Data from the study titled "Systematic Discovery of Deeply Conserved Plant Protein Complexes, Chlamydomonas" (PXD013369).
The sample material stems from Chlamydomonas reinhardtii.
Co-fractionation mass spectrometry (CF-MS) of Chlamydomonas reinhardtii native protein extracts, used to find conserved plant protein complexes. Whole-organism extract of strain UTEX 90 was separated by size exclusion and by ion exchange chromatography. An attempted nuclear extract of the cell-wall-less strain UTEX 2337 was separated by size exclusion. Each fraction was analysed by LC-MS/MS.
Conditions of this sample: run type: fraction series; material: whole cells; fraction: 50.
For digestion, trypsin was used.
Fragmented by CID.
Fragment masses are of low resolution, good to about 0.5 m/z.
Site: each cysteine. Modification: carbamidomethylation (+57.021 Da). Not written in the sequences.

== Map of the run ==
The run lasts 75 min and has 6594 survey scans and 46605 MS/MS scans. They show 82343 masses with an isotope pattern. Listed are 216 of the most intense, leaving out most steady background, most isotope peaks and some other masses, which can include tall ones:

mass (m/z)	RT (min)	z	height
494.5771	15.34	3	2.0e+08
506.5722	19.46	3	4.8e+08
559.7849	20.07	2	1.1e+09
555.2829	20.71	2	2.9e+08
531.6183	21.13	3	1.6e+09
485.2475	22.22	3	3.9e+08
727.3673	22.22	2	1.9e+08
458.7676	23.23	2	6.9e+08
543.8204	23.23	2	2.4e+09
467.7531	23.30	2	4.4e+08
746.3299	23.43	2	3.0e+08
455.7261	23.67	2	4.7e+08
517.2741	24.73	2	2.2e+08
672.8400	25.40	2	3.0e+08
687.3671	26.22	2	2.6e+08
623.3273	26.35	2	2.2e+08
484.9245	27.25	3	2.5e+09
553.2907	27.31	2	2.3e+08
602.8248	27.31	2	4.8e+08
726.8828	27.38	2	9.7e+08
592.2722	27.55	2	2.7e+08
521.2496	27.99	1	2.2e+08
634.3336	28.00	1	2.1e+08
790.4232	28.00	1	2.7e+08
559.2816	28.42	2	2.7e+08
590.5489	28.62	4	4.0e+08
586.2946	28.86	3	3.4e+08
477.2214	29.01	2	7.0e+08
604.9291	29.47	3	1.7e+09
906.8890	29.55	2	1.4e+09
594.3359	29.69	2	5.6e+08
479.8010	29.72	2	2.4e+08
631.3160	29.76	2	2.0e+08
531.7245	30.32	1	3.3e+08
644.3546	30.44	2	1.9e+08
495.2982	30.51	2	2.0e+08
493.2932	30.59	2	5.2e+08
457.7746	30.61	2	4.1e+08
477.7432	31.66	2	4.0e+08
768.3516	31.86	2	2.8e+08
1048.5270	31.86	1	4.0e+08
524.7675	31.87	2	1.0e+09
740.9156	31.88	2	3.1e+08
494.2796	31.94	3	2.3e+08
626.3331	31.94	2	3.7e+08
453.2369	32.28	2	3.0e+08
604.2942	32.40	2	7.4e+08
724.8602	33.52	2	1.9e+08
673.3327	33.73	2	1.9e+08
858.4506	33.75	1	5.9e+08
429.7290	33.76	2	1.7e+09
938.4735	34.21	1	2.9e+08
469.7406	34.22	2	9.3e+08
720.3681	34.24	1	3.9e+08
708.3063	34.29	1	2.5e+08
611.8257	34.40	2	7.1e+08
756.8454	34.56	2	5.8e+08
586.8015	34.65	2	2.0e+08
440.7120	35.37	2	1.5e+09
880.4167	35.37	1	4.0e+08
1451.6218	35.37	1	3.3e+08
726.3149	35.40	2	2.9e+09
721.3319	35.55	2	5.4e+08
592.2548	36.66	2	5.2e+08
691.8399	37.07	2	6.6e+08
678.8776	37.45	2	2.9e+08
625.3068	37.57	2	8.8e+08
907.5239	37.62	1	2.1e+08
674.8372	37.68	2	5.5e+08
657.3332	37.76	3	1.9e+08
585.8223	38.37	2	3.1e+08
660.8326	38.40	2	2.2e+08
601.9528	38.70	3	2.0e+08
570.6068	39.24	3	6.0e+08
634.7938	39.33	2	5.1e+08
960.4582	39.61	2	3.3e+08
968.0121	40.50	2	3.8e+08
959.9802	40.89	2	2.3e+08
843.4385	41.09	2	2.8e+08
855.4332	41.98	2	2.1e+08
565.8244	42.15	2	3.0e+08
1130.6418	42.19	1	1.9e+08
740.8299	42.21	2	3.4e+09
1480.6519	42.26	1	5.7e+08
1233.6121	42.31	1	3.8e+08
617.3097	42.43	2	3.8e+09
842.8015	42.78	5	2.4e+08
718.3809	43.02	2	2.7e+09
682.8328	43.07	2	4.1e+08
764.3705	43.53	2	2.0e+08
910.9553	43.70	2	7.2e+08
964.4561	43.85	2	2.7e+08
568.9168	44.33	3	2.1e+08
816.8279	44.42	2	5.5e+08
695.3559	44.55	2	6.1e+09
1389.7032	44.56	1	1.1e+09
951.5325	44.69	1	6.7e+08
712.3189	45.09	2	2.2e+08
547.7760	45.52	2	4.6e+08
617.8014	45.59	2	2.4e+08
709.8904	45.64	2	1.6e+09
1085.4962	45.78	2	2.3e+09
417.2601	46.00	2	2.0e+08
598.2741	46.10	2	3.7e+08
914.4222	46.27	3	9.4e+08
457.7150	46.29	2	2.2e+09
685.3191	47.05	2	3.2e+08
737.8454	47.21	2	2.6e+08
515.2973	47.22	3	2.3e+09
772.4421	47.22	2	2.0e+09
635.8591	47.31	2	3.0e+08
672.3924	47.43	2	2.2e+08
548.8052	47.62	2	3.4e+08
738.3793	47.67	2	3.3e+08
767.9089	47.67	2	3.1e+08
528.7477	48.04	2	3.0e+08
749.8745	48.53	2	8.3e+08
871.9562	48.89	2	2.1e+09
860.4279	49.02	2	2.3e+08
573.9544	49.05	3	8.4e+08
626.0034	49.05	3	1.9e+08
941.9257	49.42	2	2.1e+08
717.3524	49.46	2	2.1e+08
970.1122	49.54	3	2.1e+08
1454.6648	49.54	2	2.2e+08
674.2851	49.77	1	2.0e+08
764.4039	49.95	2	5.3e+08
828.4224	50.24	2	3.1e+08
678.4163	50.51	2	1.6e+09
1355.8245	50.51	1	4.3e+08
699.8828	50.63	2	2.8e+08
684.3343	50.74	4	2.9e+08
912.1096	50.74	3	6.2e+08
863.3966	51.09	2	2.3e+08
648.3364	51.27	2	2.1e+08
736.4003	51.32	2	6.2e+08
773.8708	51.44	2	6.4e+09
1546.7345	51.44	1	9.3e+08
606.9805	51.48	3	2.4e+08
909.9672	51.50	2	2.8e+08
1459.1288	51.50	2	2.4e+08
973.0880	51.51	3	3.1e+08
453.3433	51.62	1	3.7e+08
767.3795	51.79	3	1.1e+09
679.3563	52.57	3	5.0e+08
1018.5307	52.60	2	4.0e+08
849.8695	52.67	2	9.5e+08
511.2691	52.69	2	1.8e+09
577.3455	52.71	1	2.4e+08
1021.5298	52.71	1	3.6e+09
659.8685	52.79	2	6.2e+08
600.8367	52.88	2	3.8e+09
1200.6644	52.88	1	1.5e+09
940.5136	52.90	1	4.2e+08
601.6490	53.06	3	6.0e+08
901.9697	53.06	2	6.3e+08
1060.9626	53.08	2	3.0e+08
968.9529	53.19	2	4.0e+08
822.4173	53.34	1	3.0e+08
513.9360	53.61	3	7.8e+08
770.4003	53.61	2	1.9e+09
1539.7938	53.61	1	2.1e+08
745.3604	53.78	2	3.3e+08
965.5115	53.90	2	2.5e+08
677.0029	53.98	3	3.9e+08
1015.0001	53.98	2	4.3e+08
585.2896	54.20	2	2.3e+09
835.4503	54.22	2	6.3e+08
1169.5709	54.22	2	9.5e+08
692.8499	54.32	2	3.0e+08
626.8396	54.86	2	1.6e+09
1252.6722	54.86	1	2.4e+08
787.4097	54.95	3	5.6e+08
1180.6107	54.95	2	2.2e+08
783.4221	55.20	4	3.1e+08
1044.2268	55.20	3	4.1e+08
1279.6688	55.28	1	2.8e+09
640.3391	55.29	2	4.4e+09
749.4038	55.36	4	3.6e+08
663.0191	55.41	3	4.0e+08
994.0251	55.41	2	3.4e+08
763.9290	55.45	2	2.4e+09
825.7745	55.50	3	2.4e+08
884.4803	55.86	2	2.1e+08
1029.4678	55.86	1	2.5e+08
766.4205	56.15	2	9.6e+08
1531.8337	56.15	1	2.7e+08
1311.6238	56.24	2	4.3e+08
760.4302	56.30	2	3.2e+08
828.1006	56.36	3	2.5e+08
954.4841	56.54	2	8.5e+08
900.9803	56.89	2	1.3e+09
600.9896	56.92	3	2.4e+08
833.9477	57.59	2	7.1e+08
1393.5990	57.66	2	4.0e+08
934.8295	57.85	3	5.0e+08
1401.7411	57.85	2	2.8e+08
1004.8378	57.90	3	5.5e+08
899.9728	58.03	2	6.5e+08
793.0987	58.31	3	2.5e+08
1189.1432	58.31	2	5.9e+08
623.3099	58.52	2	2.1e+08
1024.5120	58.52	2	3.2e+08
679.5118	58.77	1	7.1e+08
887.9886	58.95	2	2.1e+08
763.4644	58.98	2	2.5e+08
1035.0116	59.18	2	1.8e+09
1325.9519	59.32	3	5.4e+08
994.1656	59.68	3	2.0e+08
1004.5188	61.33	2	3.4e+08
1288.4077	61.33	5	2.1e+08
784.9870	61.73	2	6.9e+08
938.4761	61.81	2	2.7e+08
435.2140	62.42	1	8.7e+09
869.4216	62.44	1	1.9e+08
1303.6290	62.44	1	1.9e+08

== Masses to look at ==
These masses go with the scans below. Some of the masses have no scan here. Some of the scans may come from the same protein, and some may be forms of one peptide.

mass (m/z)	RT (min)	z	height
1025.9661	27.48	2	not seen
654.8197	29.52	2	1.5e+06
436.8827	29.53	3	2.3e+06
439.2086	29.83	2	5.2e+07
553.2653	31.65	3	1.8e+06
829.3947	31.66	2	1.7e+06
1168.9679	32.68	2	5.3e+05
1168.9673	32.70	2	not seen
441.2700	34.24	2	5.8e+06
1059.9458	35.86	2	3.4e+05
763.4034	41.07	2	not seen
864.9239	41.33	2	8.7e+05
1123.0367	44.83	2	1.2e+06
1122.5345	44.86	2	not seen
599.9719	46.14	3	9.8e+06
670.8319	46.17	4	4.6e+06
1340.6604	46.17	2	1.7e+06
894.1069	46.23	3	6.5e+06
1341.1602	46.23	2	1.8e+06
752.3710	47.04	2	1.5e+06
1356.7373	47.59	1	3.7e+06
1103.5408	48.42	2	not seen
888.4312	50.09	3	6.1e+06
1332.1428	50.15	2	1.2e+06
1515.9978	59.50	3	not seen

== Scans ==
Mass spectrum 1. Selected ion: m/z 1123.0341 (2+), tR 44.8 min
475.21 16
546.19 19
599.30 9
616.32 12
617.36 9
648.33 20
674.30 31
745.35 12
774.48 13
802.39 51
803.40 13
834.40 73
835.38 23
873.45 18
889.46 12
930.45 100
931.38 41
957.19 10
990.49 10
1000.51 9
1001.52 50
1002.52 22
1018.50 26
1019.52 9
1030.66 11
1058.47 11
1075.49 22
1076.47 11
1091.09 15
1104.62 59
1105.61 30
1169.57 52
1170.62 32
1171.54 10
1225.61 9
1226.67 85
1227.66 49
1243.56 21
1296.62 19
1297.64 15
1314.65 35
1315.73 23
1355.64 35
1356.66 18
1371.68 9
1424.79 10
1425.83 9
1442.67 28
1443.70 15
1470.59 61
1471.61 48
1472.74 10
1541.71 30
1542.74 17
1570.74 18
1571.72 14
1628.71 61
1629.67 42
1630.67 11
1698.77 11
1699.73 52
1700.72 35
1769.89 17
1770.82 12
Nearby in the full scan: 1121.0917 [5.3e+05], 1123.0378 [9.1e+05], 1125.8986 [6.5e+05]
Suggested sequence: ALFNVASADEGPAAGAGAGAAGGEGR via the M+1 peak
Estimated probability: 0.99
Protein: Uncharacterized protein (CHLRE_12g559300v5, A0A2K3D5L1)
Marked peaks: 475.21 y5 | 546.19 y6 | 599.30 b6-NH3 or y7-H2O | 616.32 b6 | 674.30 y8 | 745.35 y9 | 774.48 b8 | 802.39 y10 | 803.40 y10+i | 873.45 y11 | 889.46 b9 | 930.45 y12 | 931.38 y12+i | 957.19 y23²⁺ | 990.49 a10 | 1000.51 b10-H2O | 1001.52 y13 | 1002.52 y13+i | 1018.50 b10 | 1019.52 b10+i | 1030.66 y24²⁺ | 1058.47 b11-NH3 | 1075.49 b11 | 1076.47 b11+i | 1169.57 y15 | 1170.62 y15+i | 1225.61 b13-H2O | 1226.67 y16 | 1227.66 y16+i | 1243.56 b13 | 1296.62 b14-H2O | 1314.65 b14 | 1315.73 b14+i | 1355.64 y17 | 1356.66 y17+i | 1371.68 b15 | 1424.79 b16-H2O | 1425.83 b16-H2O+i | 1442.67 b16 | 1443.70 b16+i | 1470.59 y18 | 1471.61 y18+i | 1541.71 y19 | 1542.74 y19+i | 1570.74 b18 | 1571.72 b18+i | 1628.71 y20 | 1629.67 y20+i | 1698.77 b20 | 1699.73 y21 | 1700.72 y21+i | 1769.89 b21 | 1770.82 b21+i

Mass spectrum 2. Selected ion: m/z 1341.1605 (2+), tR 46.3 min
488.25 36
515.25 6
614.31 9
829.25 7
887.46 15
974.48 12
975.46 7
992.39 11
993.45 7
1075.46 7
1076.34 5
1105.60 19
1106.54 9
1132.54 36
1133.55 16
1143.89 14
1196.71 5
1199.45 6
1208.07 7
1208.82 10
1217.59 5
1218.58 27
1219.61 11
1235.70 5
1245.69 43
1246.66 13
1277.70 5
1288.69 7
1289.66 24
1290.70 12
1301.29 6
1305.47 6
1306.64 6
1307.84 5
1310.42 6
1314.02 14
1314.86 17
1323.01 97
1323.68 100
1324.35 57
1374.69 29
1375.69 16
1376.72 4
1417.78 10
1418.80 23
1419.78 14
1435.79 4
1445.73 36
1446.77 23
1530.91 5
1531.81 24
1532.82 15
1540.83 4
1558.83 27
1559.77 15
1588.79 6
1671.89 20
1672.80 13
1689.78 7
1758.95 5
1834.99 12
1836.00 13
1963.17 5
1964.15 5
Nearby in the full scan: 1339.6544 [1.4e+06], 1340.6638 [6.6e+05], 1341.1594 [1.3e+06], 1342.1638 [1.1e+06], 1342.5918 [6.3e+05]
Suggested sequence: QHEHVSQYLLAELGTSGNLDGQQR via the M+1 peak
Estimated probability: 0.99
Protein: Eukaryotic translation initiation factor 2 subunit beta (CHLRE_12g531550v5, A0A2K3D4U8)
Marked peaks: 488.25 y4 | 515.25 b4-NH3 | 614.31 b5-NH3 | 829.25 b7-NH3 | 887.46 y8 | 974.48 y9 | 975.46 y9+i | 992.39 b8-NH3 | 993.45 b8-NH3+i | 1075.46 y10 | 1076.34 y10+i | 1105.60 b9-NH3 | 1106.54 b9-NH3+i | 1132.54 y11 | 1133.55 y11+i | 1143.89 y21²⁺ | 1208.07 y22²⁺ | 1217.59 b10-H2O | 1218.58 b10-NH3 | 1219.61 b10-NH3+i | 1235.70 b10 | 1245.69 y12 | 1246.66 y12+i | 1288.69 b11-H2O | 1289.66 b11-NH3 | 1290.70 b11-NH3+i | 1306.64 b11 | 1374.69 y13 | 1375.69 y13+i | 1417.78 b12-H2O | 1435.79 b12 | 1445.73 y14 | 1446.77 y14+i | 1530.91 b13-H2O | 1531.81 b13-NH3 | 1532.82 b13-NH3+i | 1540.83 y15-H2O | 1558.83 y15 | 1559.77 y15+i | 1588.79 b14-NH3 | 1671.89 y16 | 1672.80 y16+i | 1689.78 b15-NH3 | 1834.99 y17 | 1836.00 y17+i

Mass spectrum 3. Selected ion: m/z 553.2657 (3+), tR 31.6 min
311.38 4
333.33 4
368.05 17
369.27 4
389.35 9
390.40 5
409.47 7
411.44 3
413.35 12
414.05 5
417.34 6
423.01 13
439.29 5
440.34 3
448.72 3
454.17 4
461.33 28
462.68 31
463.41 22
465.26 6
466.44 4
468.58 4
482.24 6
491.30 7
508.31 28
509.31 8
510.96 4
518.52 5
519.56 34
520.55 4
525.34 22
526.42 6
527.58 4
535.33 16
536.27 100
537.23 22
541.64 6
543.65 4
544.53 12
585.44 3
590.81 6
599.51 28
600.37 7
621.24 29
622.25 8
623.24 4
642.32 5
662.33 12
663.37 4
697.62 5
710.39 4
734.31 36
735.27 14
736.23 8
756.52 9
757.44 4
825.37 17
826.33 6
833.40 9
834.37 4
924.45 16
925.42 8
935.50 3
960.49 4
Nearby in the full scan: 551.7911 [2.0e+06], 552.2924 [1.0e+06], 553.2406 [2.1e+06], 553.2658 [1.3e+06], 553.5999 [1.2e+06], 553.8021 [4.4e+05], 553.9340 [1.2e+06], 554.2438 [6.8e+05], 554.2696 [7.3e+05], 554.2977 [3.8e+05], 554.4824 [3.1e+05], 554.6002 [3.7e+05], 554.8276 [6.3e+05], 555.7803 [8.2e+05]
Suggested sequence: RYVNEYVLCPGCK
Estimated probability: 0.99
Protein: Eukaryotic translation initiation factor 2 subunit beta (CHLRE_12g531550v5, A0A2K3D4U8)
Marked peaks: 368.05 y6²⁺ | 413.35 b6²⁺ | 417.34 y7²⁺ | 461.33 y4 | 462.68 b7²⁺ | 519.56 b8²⁺ | 599.51 b9²⁺ | 621.24 y5 | 622.25 y5+i | 662.33 b5 | 663.37 b5+i | 734.31 y6 | 735.27 y6+i | 756.52 b12²⁺ | 825.37 b6 | 826.33 b6+i | 833.40 y7 | 834.37 y7+i | 924.45 b7 | 925.42 b7+i

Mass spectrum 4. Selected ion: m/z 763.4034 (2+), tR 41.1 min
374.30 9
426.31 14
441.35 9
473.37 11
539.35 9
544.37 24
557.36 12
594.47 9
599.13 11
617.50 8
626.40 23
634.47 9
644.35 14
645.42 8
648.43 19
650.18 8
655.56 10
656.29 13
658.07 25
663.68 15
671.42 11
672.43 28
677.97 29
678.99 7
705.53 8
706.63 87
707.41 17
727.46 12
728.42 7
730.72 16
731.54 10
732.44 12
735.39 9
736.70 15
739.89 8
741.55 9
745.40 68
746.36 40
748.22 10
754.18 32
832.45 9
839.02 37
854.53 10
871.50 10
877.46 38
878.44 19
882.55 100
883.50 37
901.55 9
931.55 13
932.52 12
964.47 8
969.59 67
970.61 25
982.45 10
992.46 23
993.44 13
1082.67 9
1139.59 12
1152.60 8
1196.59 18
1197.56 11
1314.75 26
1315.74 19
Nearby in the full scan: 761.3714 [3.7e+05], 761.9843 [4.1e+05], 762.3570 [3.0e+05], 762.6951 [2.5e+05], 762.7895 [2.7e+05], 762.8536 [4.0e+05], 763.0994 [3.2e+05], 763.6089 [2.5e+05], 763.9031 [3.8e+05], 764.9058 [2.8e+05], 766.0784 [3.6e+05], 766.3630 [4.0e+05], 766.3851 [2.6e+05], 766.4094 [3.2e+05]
Suggested sequence: EAEGGLSPLGAAVQAR
Estimated probability: 0.99
Protein: Uncharacterized protein (CHLRE_01g001650v5, A0A2K3E4Q6)
Marked peaks: 374.30 y3 | 473.37 y4 | 539.35 b6-H2O | 544.37 y5 | 557.36 b6 | 599.13 y13²⁺ | 626.40 b7-H2O | 644.35 b7 | 645.42 b7+i | 663.68 y14²⁺ | 672.43 y7 | 754.18 precursor-H2O²⁺ | 854.53 b9 | 882.55 y9 | 883.50 y9+i | 964.47 b11-H2O | 969.59 y10 | 970.61 y10+i | 982.45 b11 | 1082.67 y11 | 1139.59 y12 | 1152.60 b13 | 1196.59 y13 | 1197.56 y13+i

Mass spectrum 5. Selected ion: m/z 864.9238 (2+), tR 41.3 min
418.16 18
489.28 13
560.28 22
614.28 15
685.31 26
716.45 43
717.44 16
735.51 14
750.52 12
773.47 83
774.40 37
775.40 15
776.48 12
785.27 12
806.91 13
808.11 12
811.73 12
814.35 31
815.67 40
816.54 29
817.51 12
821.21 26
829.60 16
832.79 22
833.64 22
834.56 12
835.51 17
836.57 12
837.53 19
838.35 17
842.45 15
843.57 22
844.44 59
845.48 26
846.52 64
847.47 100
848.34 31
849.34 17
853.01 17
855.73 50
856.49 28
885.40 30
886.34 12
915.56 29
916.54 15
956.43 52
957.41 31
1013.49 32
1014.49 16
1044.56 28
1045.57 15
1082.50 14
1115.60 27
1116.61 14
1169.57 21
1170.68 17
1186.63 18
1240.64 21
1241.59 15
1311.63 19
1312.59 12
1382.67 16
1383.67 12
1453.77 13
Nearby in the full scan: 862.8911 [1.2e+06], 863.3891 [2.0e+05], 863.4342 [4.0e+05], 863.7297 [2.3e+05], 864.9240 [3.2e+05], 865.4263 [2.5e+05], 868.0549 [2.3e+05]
Suggested sequence: AEEAAAAAEAAGGVAAAAEK
Estimated probability: 0.99
Protein: Uncharacterized protein (CHLRE_01g001650v5, A0A2K3E4Q6)
Marked peaks: 418.16 y4 | 489.28 y5 | 560.28 y6 | 614.28 b7 | 685.31 b8 | 716.45 y8 | 717.44 y8+i | 773.47 y9 | 774.40 y9+i | 814.35 b9 | 829.60 y19²⁺ | 844.44 y10 | 845.48 y10+i | 855.73 precursor-H2O²⁺ | 885.40 b10 | 886.34 b10+i | 915.56 y11 | 916.54 y11+i | 956.43 b11 | 957.41 b11+i | 1013.49 b12 | 1014.49 b12+i | 1044.56 y12 | 1045.57 y12+i | 1115.60 y13 | 1116.61 y13+i | 1169.57 b14 | 1170.68 b14+i | 1186.63 y14 | 1240.64 b15 | 1241.59 b15+i | 1311.63 b16 | 1312.59 b16+i | 1382.67 b17 | 1383.67 b17+i | 1453.77 b18

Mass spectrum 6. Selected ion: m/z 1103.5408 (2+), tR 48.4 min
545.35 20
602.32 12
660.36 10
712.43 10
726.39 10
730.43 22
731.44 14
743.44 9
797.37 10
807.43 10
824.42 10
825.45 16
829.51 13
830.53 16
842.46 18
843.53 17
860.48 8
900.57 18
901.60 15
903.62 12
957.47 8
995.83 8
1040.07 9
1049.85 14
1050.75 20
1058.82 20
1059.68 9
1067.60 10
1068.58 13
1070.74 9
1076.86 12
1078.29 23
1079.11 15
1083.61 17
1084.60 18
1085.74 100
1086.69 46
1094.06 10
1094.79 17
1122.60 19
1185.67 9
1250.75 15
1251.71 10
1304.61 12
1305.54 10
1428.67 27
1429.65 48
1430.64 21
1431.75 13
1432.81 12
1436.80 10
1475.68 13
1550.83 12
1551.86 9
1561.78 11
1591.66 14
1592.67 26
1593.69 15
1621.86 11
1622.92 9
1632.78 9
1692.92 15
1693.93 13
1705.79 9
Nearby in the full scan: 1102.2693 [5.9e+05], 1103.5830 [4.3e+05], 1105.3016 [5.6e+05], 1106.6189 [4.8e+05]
Suggested sequence: SGDEALAESCGQ[Deamidated]VAVQASGVLR via the M+1 peak
Estimated probability: 0.70
Could also be: SGDEALAESCGQVAVQASGVLR via the M+2 peak (confidence 0.10)
The 1 Da shift has two readings: isotope or deamidation.
Protein: Uncharacterized protein (CHLRE_12g559300v5, A0A2K3D5L1), if the peptide is right
Marked peaks (top candidate): 545.35 a6 | 602.32 y6 | 712.43 y7-H2O | 730.43 y7 | 829.51 y8 | 842.46 b9-H2O | 860.48 b9 | 900.57 y9 | 1094.06 precursor-H2O²⁺ | 1185.67 y12 | 1475.68 b15 | 1561.78 y15 | 1632.78 y16

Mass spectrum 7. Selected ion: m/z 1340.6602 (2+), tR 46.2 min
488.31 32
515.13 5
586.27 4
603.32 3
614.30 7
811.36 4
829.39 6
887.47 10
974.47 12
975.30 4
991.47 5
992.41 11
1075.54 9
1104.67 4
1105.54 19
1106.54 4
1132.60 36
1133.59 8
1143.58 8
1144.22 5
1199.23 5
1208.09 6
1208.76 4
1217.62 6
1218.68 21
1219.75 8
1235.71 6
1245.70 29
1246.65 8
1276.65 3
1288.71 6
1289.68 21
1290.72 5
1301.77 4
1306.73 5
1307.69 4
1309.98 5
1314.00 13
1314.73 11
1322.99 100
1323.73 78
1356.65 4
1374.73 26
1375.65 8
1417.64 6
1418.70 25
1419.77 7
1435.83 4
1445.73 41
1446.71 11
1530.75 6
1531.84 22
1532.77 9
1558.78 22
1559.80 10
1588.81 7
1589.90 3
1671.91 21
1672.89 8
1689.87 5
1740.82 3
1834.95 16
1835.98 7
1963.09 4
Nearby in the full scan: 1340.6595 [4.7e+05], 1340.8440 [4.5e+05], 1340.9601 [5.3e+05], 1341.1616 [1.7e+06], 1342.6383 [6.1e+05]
Suggested sequence: QHEHVSQYLLAELGTSGNLDGQQR
Estimated probability: 0.99
Protein: Eukaryotic translation initiation factor 2 subunit beta (CHLRE_12g531550v5, A0A2K3D4U8)
Marked peaks: 488.31 y4 | 515.13 b4-NH3 | 586.27 y5-NH3 | 614.30 b5-NH3 | 829.39 b7-NH3 | 887.47 y8 | 974.47 y9 | 975.30 y9+i | 991.47 b8-H2O | 992.41 b8-NH3 | 1075.54 y10 | 1104.67 b9-H2O | 1105.54 b9-NH3 | 1106.54 b9-NH3+i | 1132.60 y11 | 1133.59 y11+i | 1143.58 y21²⁺ | 1199.23 y22-H2O²⁺ | 1208.09 y22²⁺ | 1217.62 b10-H2O | 1218.68 b10-NH3 | 1219.75 b10-NH3+i | 1235.71 b10 | 1245.70 y12 | 1246.65 y12+i | 1276.65 y23²⁺ | 1288.71 b11-H2O | 1289.68 b11-NH3 | 1290.72 b11-NH3+i | 1306.73 b11 | 1307.69 b11+i | 1356.65 y13-H2O | 1374.73 y13 | 1375.65 y13+i | 1417.64 b12-H2O | 1418.70 b12-NH3 | 1419.77 b12-NH3+i | 1435.83 b12 | 1445.73 y14 | 1446.71 y14+i | 1530.75 b13-H2O | 1531.84 b13-NH3 | 1532.77 b13-NH3+i | 1558.78 y15 | 1559.80 y15+i | 1588.81 b14-NH3 | 1589.90 b14-NH3+i | 1671.91 y16 | 1672.89 y16+i | 1689.87 b15-NH3 | 1834.95 y17 | 1835.98 y17+i | 1963.09 y18

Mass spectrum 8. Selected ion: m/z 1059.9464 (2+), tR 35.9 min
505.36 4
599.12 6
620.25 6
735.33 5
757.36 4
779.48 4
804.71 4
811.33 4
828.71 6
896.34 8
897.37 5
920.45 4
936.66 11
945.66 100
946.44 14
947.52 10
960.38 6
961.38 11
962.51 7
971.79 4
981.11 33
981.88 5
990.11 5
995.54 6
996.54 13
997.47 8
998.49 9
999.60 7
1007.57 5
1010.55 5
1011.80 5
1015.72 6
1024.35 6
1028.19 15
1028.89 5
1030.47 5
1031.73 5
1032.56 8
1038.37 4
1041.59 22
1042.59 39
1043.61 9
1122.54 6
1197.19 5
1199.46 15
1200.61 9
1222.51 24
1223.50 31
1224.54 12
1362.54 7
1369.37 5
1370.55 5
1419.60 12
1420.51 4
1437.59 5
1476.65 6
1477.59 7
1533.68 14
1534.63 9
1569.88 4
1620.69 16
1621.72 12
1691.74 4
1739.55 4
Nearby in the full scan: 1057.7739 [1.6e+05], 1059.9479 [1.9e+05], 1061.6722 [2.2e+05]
Suggested sequence: SAAPTASGGGYSDDFDDAATSR
Estimated probability: 0.99
Protein: SAM domain-containing protein (CHLRE_01g004550v5, A0A2K3E531)
Marked peaks: 505.36 y5 | 620.25 y6 | 735.33 y7 | 757.36 b10 | 920.45 b11 | 936.66 y19-H2O²⁺ | 945.66 y19²⁺ | 981.11 y20²⁺ | 997.47 y9 | 1007.57 b12 | 1122.54 b13 | 1199.46 y11 | 1200.61 y11+i | 1362.54 y12 | 1419.60 y13 | 1420.51 y13+i | 1476.65 y14 | 1533.68 y15 | 1534.63 y15+i | 1620.69 y16 | 1621.72 y16+i | 1691.74 y17

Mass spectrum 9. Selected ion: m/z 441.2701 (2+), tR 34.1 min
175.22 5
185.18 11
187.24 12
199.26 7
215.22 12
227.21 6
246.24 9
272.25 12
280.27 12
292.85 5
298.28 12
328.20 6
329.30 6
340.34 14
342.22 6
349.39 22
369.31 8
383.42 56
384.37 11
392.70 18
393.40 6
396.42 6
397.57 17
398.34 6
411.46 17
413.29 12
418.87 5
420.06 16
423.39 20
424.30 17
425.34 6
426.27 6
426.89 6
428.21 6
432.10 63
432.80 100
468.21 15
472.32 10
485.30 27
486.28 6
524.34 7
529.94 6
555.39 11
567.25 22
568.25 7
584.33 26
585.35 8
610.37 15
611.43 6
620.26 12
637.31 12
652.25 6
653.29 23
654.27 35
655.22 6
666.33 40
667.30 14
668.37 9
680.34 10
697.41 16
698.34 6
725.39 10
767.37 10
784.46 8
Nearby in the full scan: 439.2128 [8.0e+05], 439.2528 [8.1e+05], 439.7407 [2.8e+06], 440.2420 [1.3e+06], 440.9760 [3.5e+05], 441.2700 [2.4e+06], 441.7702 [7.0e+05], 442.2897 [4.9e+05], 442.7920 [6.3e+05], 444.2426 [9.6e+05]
Suggested sequence: RAPTLAPR
Estimated probability: 0.70
Protein: Uncharacterized protein (CHLRE_17g729901v5, A0A2K3CQW8), if the peptide is right
Marked peaks: 175.22 y1 | 272.25 y2 | 432.10 precursor-H2O²⁺ | 610.37 b6 | 611.43 b6+i | 654.27 y6 | 655.22 y6+i | 725.39 y7

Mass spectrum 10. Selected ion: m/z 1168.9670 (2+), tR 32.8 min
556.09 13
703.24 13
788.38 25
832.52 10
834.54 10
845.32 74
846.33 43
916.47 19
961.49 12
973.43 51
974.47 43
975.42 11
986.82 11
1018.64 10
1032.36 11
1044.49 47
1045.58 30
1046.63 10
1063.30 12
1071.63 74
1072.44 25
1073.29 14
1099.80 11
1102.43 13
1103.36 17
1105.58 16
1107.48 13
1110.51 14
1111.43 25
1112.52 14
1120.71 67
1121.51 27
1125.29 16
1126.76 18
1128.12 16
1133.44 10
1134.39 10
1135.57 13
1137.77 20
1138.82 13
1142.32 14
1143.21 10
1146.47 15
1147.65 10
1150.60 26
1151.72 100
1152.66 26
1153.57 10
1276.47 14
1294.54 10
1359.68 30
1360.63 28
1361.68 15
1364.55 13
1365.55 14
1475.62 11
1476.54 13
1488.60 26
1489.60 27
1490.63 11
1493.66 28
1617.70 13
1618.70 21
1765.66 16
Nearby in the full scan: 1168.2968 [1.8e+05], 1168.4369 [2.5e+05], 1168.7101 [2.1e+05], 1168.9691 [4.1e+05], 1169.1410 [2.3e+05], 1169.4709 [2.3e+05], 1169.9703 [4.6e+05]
Suggested sequence: QEEADFEEGEEAGAGPADDGGEK
Estimated probability: 0.90
Protein: Eukaryotic translation initiation factor 2 subunit beta (CHLRE_12g531550v5, A0A2K3D4U8)
Marked peaks: 703.24 b6-NH3 | 788.38 y8 | 845.32 y9 | 846.33 y9+i | 916.47 y10 | 973.43 y11 | 1044.49 y12 | 1045.58 y12+i | 1146.47 b10-H2O | 1147.65 b10-H2O+i | 1276.47 b11-NH3 | 1359.68 y15 | 1360.63 y15+i | 1364.55 b12 | 1475.62 b14-NH3 | 1488.60 y16 | 1489.60 y16+i | 1617.70 y17 | 1618.70 a16

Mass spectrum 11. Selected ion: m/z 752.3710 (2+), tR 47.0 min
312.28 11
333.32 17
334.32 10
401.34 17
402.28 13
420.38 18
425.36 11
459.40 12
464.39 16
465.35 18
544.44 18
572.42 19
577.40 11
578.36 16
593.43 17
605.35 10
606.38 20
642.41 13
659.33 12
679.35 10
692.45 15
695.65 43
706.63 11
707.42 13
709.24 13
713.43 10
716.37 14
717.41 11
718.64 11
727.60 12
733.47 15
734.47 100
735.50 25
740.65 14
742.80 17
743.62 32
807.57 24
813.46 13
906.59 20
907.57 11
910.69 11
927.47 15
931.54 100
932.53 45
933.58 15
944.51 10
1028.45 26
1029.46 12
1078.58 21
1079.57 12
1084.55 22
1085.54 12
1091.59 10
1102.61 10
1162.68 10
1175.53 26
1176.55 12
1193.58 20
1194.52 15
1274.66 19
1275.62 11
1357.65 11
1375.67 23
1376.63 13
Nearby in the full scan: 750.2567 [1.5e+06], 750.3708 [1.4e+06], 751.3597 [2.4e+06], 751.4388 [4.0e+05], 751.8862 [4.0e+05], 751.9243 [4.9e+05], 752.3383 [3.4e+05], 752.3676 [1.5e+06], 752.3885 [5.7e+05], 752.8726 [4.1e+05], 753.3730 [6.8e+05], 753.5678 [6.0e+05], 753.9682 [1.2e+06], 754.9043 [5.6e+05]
Suggested sequence: KTVFTNFMDLCK
Estimated probability: 0.99
Protein: Eukaryotic translation initiation factor 2 subunit beta (CHLRE_12g531550v5, A0A2K3D4U8)
Marked peaks: 312.28 b3-NH3 | 420.38 y3 | 464.39 y7²⁺ | 577.40 b5 | 679.35 b11²⁺ or y11-H2O²⁺ | 743.62 precursor-H2O²⁺ | 813.46 y6 | 927.47 y7 | 1028.45 y8 | 1029.46 y8+i | 1084.55 b9 | 1085.54 b9+i | 1175.53 y9 | 1176.55 y9+i | 1274.66 y10 | 1275.62 y10+i | 1357.65 b11 | 1375.67 y11 | 1376.63 y11+i

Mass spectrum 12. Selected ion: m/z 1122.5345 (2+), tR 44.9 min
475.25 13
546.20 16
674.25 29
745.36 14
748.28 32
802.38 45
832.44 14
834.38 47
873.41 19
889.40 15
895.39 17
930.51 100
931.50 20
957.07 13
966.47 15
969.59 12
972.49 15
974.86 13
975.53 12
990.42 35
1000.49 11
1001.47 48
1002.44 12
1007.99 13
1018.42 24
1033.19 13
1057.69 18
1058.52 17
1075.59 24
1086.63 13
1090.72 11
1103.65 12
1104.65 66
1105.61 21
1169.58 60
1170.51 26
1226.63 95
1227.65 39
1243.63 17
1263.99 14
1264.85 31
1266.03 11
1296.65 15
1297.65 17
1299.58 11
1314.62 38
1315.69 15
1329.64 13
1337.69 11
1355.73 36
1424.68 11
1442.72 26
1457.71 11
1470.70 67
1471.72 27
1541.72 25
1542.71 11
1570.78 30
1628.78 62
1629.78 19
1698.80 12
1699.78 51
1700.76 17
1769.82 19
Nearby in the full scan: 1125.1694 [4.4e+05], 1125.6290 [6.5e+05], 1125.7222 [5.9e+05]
Suggested sequence: ALFNVASADEGPAAGAGAGAAGGEGR
Estimated probability: 0.99
Protein: Uncharacterized protein (CHLRE_12g559300v5, A0A2K3D5L1)
Marked peaks: 475.25 y5 | 546.20 y6 | 674.25 y8 | 745.36 y9 | 802.38 y10 | 873.41 y11 | 889.40 b9 | 930.51 y12 | 931.50 y12+i | 957.07 y23²⁺ | 1000.49 b10-H2O | 1001.47 y13 | 1002.44 y13+i | 1018.42 b10 | 1075.59 b11 | 1169.58 y15 | 1170.51 y15+i | 1226.63 y16 | 1227.65 y16+i | 1243.63 b13 | 1296.65 b14-H2O | 1297.65 b14-NH3 | 1314.62 b14 | 1315.69 b14+i | 1337.69 y17-H2O | 1355.73 y17 | 1424.68 b16-H2O | 1442.72 b16 | 1470.70 y18 | 1471.72 y18+i | 1541.72 y19 | 1542.71 y19+i | 1570.78 b18 | 1628.78 y20 | 1629.78 y20+i | 1698.80 b20 | 1699.78 y21 | 1700.76 y21+i | 1769.82 b21

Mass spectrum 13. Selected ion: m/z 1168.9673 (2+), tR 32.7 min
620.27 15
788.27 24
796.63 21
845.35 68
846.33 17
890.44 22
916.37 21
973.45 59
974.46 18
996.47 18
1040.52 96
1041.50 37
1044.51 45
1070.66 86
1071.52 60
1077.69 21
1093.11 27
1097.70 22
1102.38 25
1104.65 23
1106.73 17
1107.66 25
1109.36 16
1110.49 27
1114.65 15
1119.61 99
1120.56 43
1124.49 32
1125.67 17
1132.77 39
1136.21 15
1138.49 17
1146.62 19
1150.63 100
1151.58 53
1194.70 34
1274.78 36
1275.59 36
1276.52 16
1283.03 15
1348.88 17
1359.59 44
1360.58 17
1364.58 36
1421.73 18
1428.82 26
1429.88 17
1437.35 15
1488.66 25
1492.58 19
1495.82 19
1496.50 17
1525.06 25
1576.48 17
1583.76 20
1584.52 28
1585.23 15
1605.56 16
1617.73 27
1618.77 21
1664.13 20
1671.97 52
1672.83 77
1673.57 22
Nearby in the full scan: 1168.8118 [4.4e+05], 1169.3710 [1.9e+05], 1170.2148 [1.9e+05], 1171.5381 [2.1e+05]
The same precursor as scan 10 and at about the same time. Recurring here: scan 10's y8, y9, y10, y11, y12, y15, y16 and y17.
Suggested sequence: QEEADFEEGEEAGAGPADDGGEK
Estimated probability: 0.99
Protein: Eukaryotic translation initiation factor 2 subunit beta (CHLRE_12g531550v5, A0A2K3D4U8)
Marked peaks: 620.27 y6 | 788.27 y8 | 845.35 y9 | 846.33 y9+i | 916.37 y10 | 973.45 y11 | 974.46 y11+i | 1040.52 y21²⁺ | 1044.51 y12 | 1359.59 y15 | 1360.58 y15+i | 1364.58 b12 | 1488.66 y16 | 1492.58 b14 | 1617.73 y17 | 1618.77 y17+i

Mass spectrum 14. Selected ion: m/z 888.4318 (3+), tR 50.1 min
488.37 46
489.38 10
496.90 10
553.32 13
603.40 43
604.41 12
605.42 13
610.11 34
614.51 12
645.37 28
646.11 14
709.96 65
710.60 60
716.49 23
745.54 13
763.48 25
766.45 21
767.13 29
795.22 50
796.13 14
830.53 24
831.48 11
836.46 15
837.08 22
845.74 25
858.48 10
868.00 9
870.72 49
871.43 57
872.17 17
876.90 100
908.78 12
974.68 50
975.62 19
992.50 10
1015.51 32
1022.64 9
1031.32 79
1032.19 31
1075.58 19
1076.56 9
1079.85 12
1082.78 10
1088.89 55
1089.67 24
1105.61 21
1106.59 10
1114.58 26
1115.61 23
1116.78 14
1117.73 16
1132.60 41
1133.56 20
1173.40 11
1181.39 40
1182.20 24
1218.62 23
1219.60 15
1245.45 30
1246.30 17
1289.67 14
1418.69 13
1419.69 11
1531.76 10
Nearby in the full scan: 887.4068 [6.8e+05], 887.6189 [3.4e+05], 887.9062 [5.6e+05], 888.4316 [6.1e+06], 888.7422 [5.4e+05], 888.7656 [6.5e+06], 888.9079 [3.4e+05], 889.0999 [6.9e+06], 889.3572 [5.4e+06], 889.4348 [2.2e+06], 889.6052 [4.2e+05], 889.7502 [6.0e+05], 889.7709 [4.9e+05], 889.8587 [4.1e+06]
Against scan 7, this peptide measures about 17.03 Da lighter. Recurring here: scan 7's y4, y10 and y11. Moved by the same mass: that scan's b10 to 1218.62, b11 to 1289.67, b12 to 1418.69.
Suggested sequence: [Gln->pyro-Glu]-QHEHVSQYLLAELGTSGNLDGQQR
Estimated probability: 0.99
Protein: Eukaryotic translation initiation factor 2 subunit beta (CHLRE_12g531550v5, A0A2K3D4U8)
Marked peaks: 488.37 y4 | 489.38 y4+i | 496.90 b8²⁺ | 553.32 b9²⁺ | 603.40 y5 | 604.41 y5+i | 610.11 b10²⁺ | 614.51 b5 or y12-H2O²⁺ | 645.37 b11²⁺ | 709.96 b12²⁺ | 716.49 y6 | 766.45 b13²⁺ | 795.22 b14²⁺ | 830.53 y7 | 831.48 y7+i | 836.46 y16²⁺ or b15-H2O²⁺ | 845.74 b15²⁺ | 974.68 b18²⁺ or y9 | 992.50 b8 | 1031.32 b19²⁺ | 1075.58 y10 | 1076.56 y10+i | 1079.85 b20-H2O²⁺ | 1088.89 b20²⁺ | 1105.61 b9 | 1106.59 b9+i | 1114.58 y11-H2O | 1132.60 y11 | 1133.56 y11+i | 1181.39 b22²⁺ | 1218.62 b10 | 1219.60 b10+i | 1245.45 b23²⁺ | 1289.67 b11 | 1418.69 b12 | 1419.69 b12+i | 1531.76 b13

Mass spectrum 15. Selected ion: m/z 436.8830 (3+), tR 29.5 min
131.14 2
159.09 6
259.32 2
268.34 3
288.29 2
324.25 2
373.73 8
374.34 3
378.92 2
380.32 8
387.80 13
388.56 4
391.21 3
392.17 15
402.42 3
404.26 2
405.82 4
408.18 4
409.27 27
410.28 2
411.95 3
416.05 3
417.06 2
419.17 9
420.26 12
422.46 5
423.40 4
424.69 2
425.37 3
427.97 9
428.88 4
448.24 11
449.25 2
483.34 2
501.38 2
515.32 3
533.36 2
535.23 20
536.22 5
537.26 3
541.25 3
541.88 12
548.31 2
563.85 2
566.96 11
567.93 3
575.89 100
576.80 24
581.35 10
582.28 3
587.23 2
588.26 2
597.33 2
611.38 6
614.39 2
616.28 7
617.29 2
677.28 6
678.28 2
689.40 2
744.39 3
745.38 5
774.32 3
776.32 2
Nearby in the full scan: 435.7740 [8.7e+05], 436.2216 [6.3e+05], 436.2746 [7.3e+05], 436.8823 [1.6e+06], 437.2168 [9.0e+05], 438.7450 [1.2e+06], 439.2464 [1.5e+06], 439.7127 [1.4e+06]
Suggested sequence: SAGKFPWSGTDR
Estimated probability: 0.99
Protein: Eukaryotic translation initiation factor 2 subunit beta (CHLRE_12g531550v5, A0A2K3D4U8)
Marked peaks: 131.14 a2 | 387.80 b7²⁺ | 391.21 y3 | 448.24 y4 | 449.25 y4+i | 483.34 y8²⁺ | 535.23 y5 | 536.22 y5+i | 566.96 y10-H2O²⁺ | 575.89 y10²⁺ | 588.26 b6 | 611.38 y11²⁺ | 774.32 b7

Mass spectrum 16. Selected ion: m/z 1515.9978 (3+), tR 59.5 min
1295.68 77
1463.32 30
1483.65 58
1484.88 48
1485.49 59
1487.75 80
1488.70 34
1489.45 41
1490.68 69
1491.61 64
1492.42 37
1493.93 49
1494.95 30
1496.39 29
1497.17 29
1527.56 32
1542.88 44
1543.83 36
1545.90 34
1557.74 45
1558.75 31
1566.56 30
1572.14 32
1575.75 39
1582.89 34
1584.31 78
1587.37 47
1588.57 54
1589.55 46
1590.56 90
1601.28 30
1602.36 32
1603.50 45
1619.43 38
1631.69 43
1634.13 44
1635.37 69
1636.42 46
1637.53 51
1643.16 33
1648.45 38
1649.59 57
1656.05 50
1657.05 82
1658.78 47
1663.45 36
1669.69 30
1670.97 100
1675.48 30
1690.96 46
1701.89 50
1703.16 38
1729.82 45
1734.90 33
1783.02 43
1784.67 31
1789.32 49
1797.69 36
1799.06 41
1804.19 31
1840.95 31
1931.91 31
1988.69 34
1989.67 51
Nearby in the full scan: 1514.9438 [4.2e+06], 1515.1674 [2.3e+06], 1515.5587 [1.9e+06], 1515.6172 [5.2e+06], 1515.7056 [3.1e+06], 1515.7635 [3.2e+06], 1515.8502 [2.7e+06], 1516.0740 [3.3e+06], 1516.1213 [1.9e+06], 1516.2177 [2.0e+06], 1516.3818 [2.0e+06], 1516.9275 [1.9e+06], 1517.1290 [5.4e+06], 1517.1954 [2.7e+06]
Suggested sequence: unidentified

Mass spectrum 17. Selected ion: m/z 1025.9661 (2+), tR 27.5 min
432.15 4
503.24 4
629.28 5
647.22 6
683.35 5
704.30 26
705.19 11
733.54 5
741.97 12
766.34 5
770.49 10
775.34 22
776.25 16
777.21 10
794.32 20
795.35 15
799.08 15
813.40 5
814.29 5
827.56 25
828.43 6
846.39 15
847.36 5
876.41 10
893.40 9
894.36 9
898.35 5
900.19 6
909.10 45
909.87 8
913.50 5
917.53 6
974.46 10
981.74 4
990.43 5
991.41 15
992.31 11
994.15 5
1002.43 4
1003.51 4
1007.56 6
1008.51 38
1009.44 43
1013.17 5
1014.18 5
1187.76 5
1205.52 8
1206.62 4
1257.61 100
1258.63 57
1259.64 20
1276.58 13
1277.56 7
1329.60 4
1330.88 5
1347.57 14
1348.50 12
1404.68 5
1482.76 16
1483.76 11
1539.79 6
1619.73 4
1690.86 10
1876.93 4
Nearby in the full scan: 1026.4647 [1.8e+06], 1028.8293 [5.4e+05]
Suggested sequence: YAYGGGPQPEGGAAAGGSAAADR
Estimated probability: 0.99
Protein: Uncharacterized protein (CHLRE_12g559300v5, A0A2K3D5L1)
Marked peaks: 432.15 y4 | 503.24 y5 | 647.22 y7 | 704.30 y8 | 705.19 y8+i | 741.97 y17²⁺ | 766.34 a8 | 770.49 y18²⁺ | 775.34 y9 | 794.32 b8 | 799.08 y19²⁺ | 827.56 y20²⁺ | 846.39 y10 | 847.36 y10+i | 909.10 y21²⁺ | 917.53 y11 | 974.46 y12 | 1002.43 b10-H2O | 1205.52 b13 | 1206.62 b13+i | 1257.61 y15 | 1258.63 y15+i | 1276.58 b14 | 1277.56 b14+i | 1329.60 b15-H2O | 1347.57 b15 | 1348.50 b15+i | 1404.68 b16 | 1482.76 y17 | 1483.76 y17+i | 1539.79 y18 | 1619.73 b19 | 1690.86 b20 | 1876.93 b22

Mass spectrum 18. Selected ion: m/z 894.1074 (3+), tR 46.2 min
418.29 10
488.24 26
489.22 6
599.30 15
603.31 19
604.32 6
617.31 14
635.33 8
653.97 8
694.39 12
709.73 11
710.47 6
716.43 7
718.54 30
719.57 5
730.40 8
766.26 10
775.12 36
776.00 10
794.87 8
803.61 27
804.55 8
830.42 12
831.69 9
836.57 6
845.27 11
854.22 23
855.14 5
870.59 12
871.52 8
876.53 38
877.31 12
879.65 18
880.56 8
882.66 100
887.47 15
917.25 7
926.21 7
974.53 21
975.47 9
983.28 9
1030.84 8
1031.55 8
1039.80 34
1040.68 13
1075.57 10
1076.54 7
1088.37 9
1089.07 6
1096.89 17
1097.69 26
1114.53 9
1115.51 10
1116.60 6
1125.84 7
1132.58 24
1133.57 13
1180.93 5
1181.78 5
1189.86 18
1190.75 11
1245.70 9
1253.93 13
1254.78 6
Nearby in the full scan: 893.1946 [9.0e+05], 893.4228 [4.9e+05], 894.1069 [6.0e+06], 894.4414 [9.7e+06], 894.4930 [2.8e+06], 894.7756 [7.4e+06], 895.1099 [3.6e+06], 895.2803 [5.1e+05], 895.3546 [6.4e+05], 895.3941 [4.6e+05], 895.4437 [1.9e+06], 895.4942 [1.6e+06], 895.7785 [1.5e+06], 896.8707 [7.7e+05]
Same neutral mass as scan 7, in a different charge state and at about the same time. Recurring here: that scan's y4, y8, y9, y10, y11 and y12.
Suggested sequence: QHEHVSQYLLAELGTSGNLDGQQR
Estimated probability: 0.98
Protein: Eukaryotic translation initiation factor 2 subunit beta (CHLRE_12g531550v5, A0A2K3D4U8)
Marked peaks: 488.24 y4 | 489.22 y4+i | 603.31 y5 | 604.32 y5+i | 653.97 b11²⁺ | 716.43 y6 | 718.54 b12²⁺ | 775.12 b13²⁺ | 803.61 b14²⁺ | 830.42 y7 | 836.57 y16²⁺ | 854.22 b15²⁺ | 887.47 y8 | 926.21 b17²⁺ | 974.53 y9 | 975.47 y9+i | 983.28 b18²⁺ | 1039.80 b19²⁺ | 1075.57 y10 | 1076.54 y10+i | 1114.53 y11-H2O | 1115.51 y11-NH3 | 1125.84 b21²⁺ | 1132.58 y11 | 1133.57 y11+i | 1189.86 b22²⁺ | 1245.70 y12 | 1253.93 b23²⁺

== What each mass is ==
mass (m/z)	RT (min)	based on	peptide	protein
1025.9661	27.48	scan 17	YAYGGGPQPEGGAAAGGSAAADR	Uncharacterized protein (A0A2K3D5L1)
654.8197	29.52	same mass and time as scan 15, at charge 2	SAGKFPWSGTDR	Eukaryotic translation initiation factor 2 subunit beta (A0A2K3D4U8)
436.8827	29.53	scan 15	SAGKFPWSGTDR	Eukaryotic translation initiation factor 2 subunit beta (A0A2K3D4U8)
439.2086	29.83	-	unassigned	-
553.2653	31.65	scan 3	RYVNEYVLCPGCK	Eukaryotic translation initiation factor 2 subunit beta (A0A2K3D4U8)
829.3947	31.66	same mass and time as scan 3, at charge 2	RYVNEYVLCPGCK	Eukaryotic translation initiation factor 2 subunit beta (A0A2K3D4U8)
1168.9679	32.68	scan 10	QEEADFEEGEEAGAGPADDGGEK	Eukaryotic translation initiation factor 2 subunit beta (A0A2K3D4U8)
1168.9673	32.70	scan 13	QEEADFEEGEEAGAGPADDGGEK	Eukaryotic translation initiation factor 2 subunit beta (A0A2K3D4U8)
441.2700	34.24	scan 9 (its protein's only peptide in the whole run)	RAPTLAPR (uncertain)	Uncharacterized protein (A0A2K3CQW8), if the peptide is right (rests on one peptide)
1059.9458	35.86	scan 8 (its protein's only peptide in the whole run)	SAAPTASGGGYSDDFDDAATSR	SAM domain-containing protein (A0A2K3E531) (rests on one peptide)
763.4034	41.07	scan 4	EAEGGLSPLGAAVQAR	Uncharacterized protein (A0A2K3E4Q6)
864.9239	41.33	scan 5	AEEAAAAAEAAGGVAAAAEK	Uncharacterized protein (A0A2K3E4Q6)
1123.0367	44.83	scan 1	ALFNVASADEGPAAGAGAGAAGGEGR via the M+1 peak	Uncharacterized protein (A0A2K3D5L1)
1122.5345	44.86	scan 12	ALFNVASADEGPAAGAGAGAAGGEGR	Uncharacterized protein (A0A2K3D5L1)
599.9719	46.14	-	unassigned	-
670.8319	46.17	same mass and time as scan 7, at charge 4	QHEHVSQYLLAELGTSGNLDGQQR	Eukaryotic translation initiation factor 2 subunit beta (A0A2K3D4U8)
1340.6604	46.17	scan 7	QHEHVSQYLLAELGTSGNLDGQQR	Eukaryotic translation initiation factor 2 subunit beta (A0A2K3D4U8)
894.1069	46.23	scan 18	QHEHVSQYLLAELGTSGNLDGQQR	Eukaryotic translation initiation factor 2 subunit beta (A0A2K3D4U8)
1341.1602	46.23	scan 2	QHEHVSQYLLAELGTSGNLDGQQR via the M+1 peak	Eukaryotic translation initiation factor 2 subunit beta (A0A2K3D4U8)
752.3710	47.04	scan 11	KTVFTNFMDLCK	Eukaryotic translation initiation factor 2 subunit beta (A0A2K3D4U8)
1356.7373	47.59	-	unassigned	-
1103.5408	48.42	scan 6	SGDEALAESCGQ[Deamidated]VAVQASGVLR via the M+1 peak (uncertain)	Uncharacterized protein (A0A2K3D5L1), if the peptide is right
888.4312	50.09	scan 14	[Gln->pyro-Glu]-QHEHVSQYLLAELGTSGNLDGQQR	Eukaryotic translation initiation factor 2 subunit beta (A0A2K3D4U8)
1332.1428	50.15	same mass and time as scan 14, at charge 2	[Gln->pyro-Glu]-QHEHVSQYLLAELGTSGNLDGQQR	Eukaryotic translation initiation factor 2 subunit beta (A0A2K3D4U8)
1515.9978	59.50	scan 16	unassigned	-

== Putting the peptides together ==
- Scans 1, 12 and 17: 2 peptides of Uncharacterized protein (CHLRE_12g559300v5, A0A2K3D5L1). These scans cover residues 721-743 and 947-972 of its 1053 residues. Scan 6 may belong here too.
- Scans 2, 3, 7, 10, 11, 13, 14, 15 and 18: 5 peptides of Eukaryotic translation initiation factor 2 subunit beta (CHLRE_12g531550v5, A0A2K3D4U8). These scans cover residues 83-117, 160-171, 176-199 and 217-229 of its 276 residues.
- Scans 4 and 5: 2 peptides of Uncharacterized protein (CHLRE_01g001650v5, A0A2K3E4Q6). These scans cover residues 306-321 and 371-390 of its 523 residues.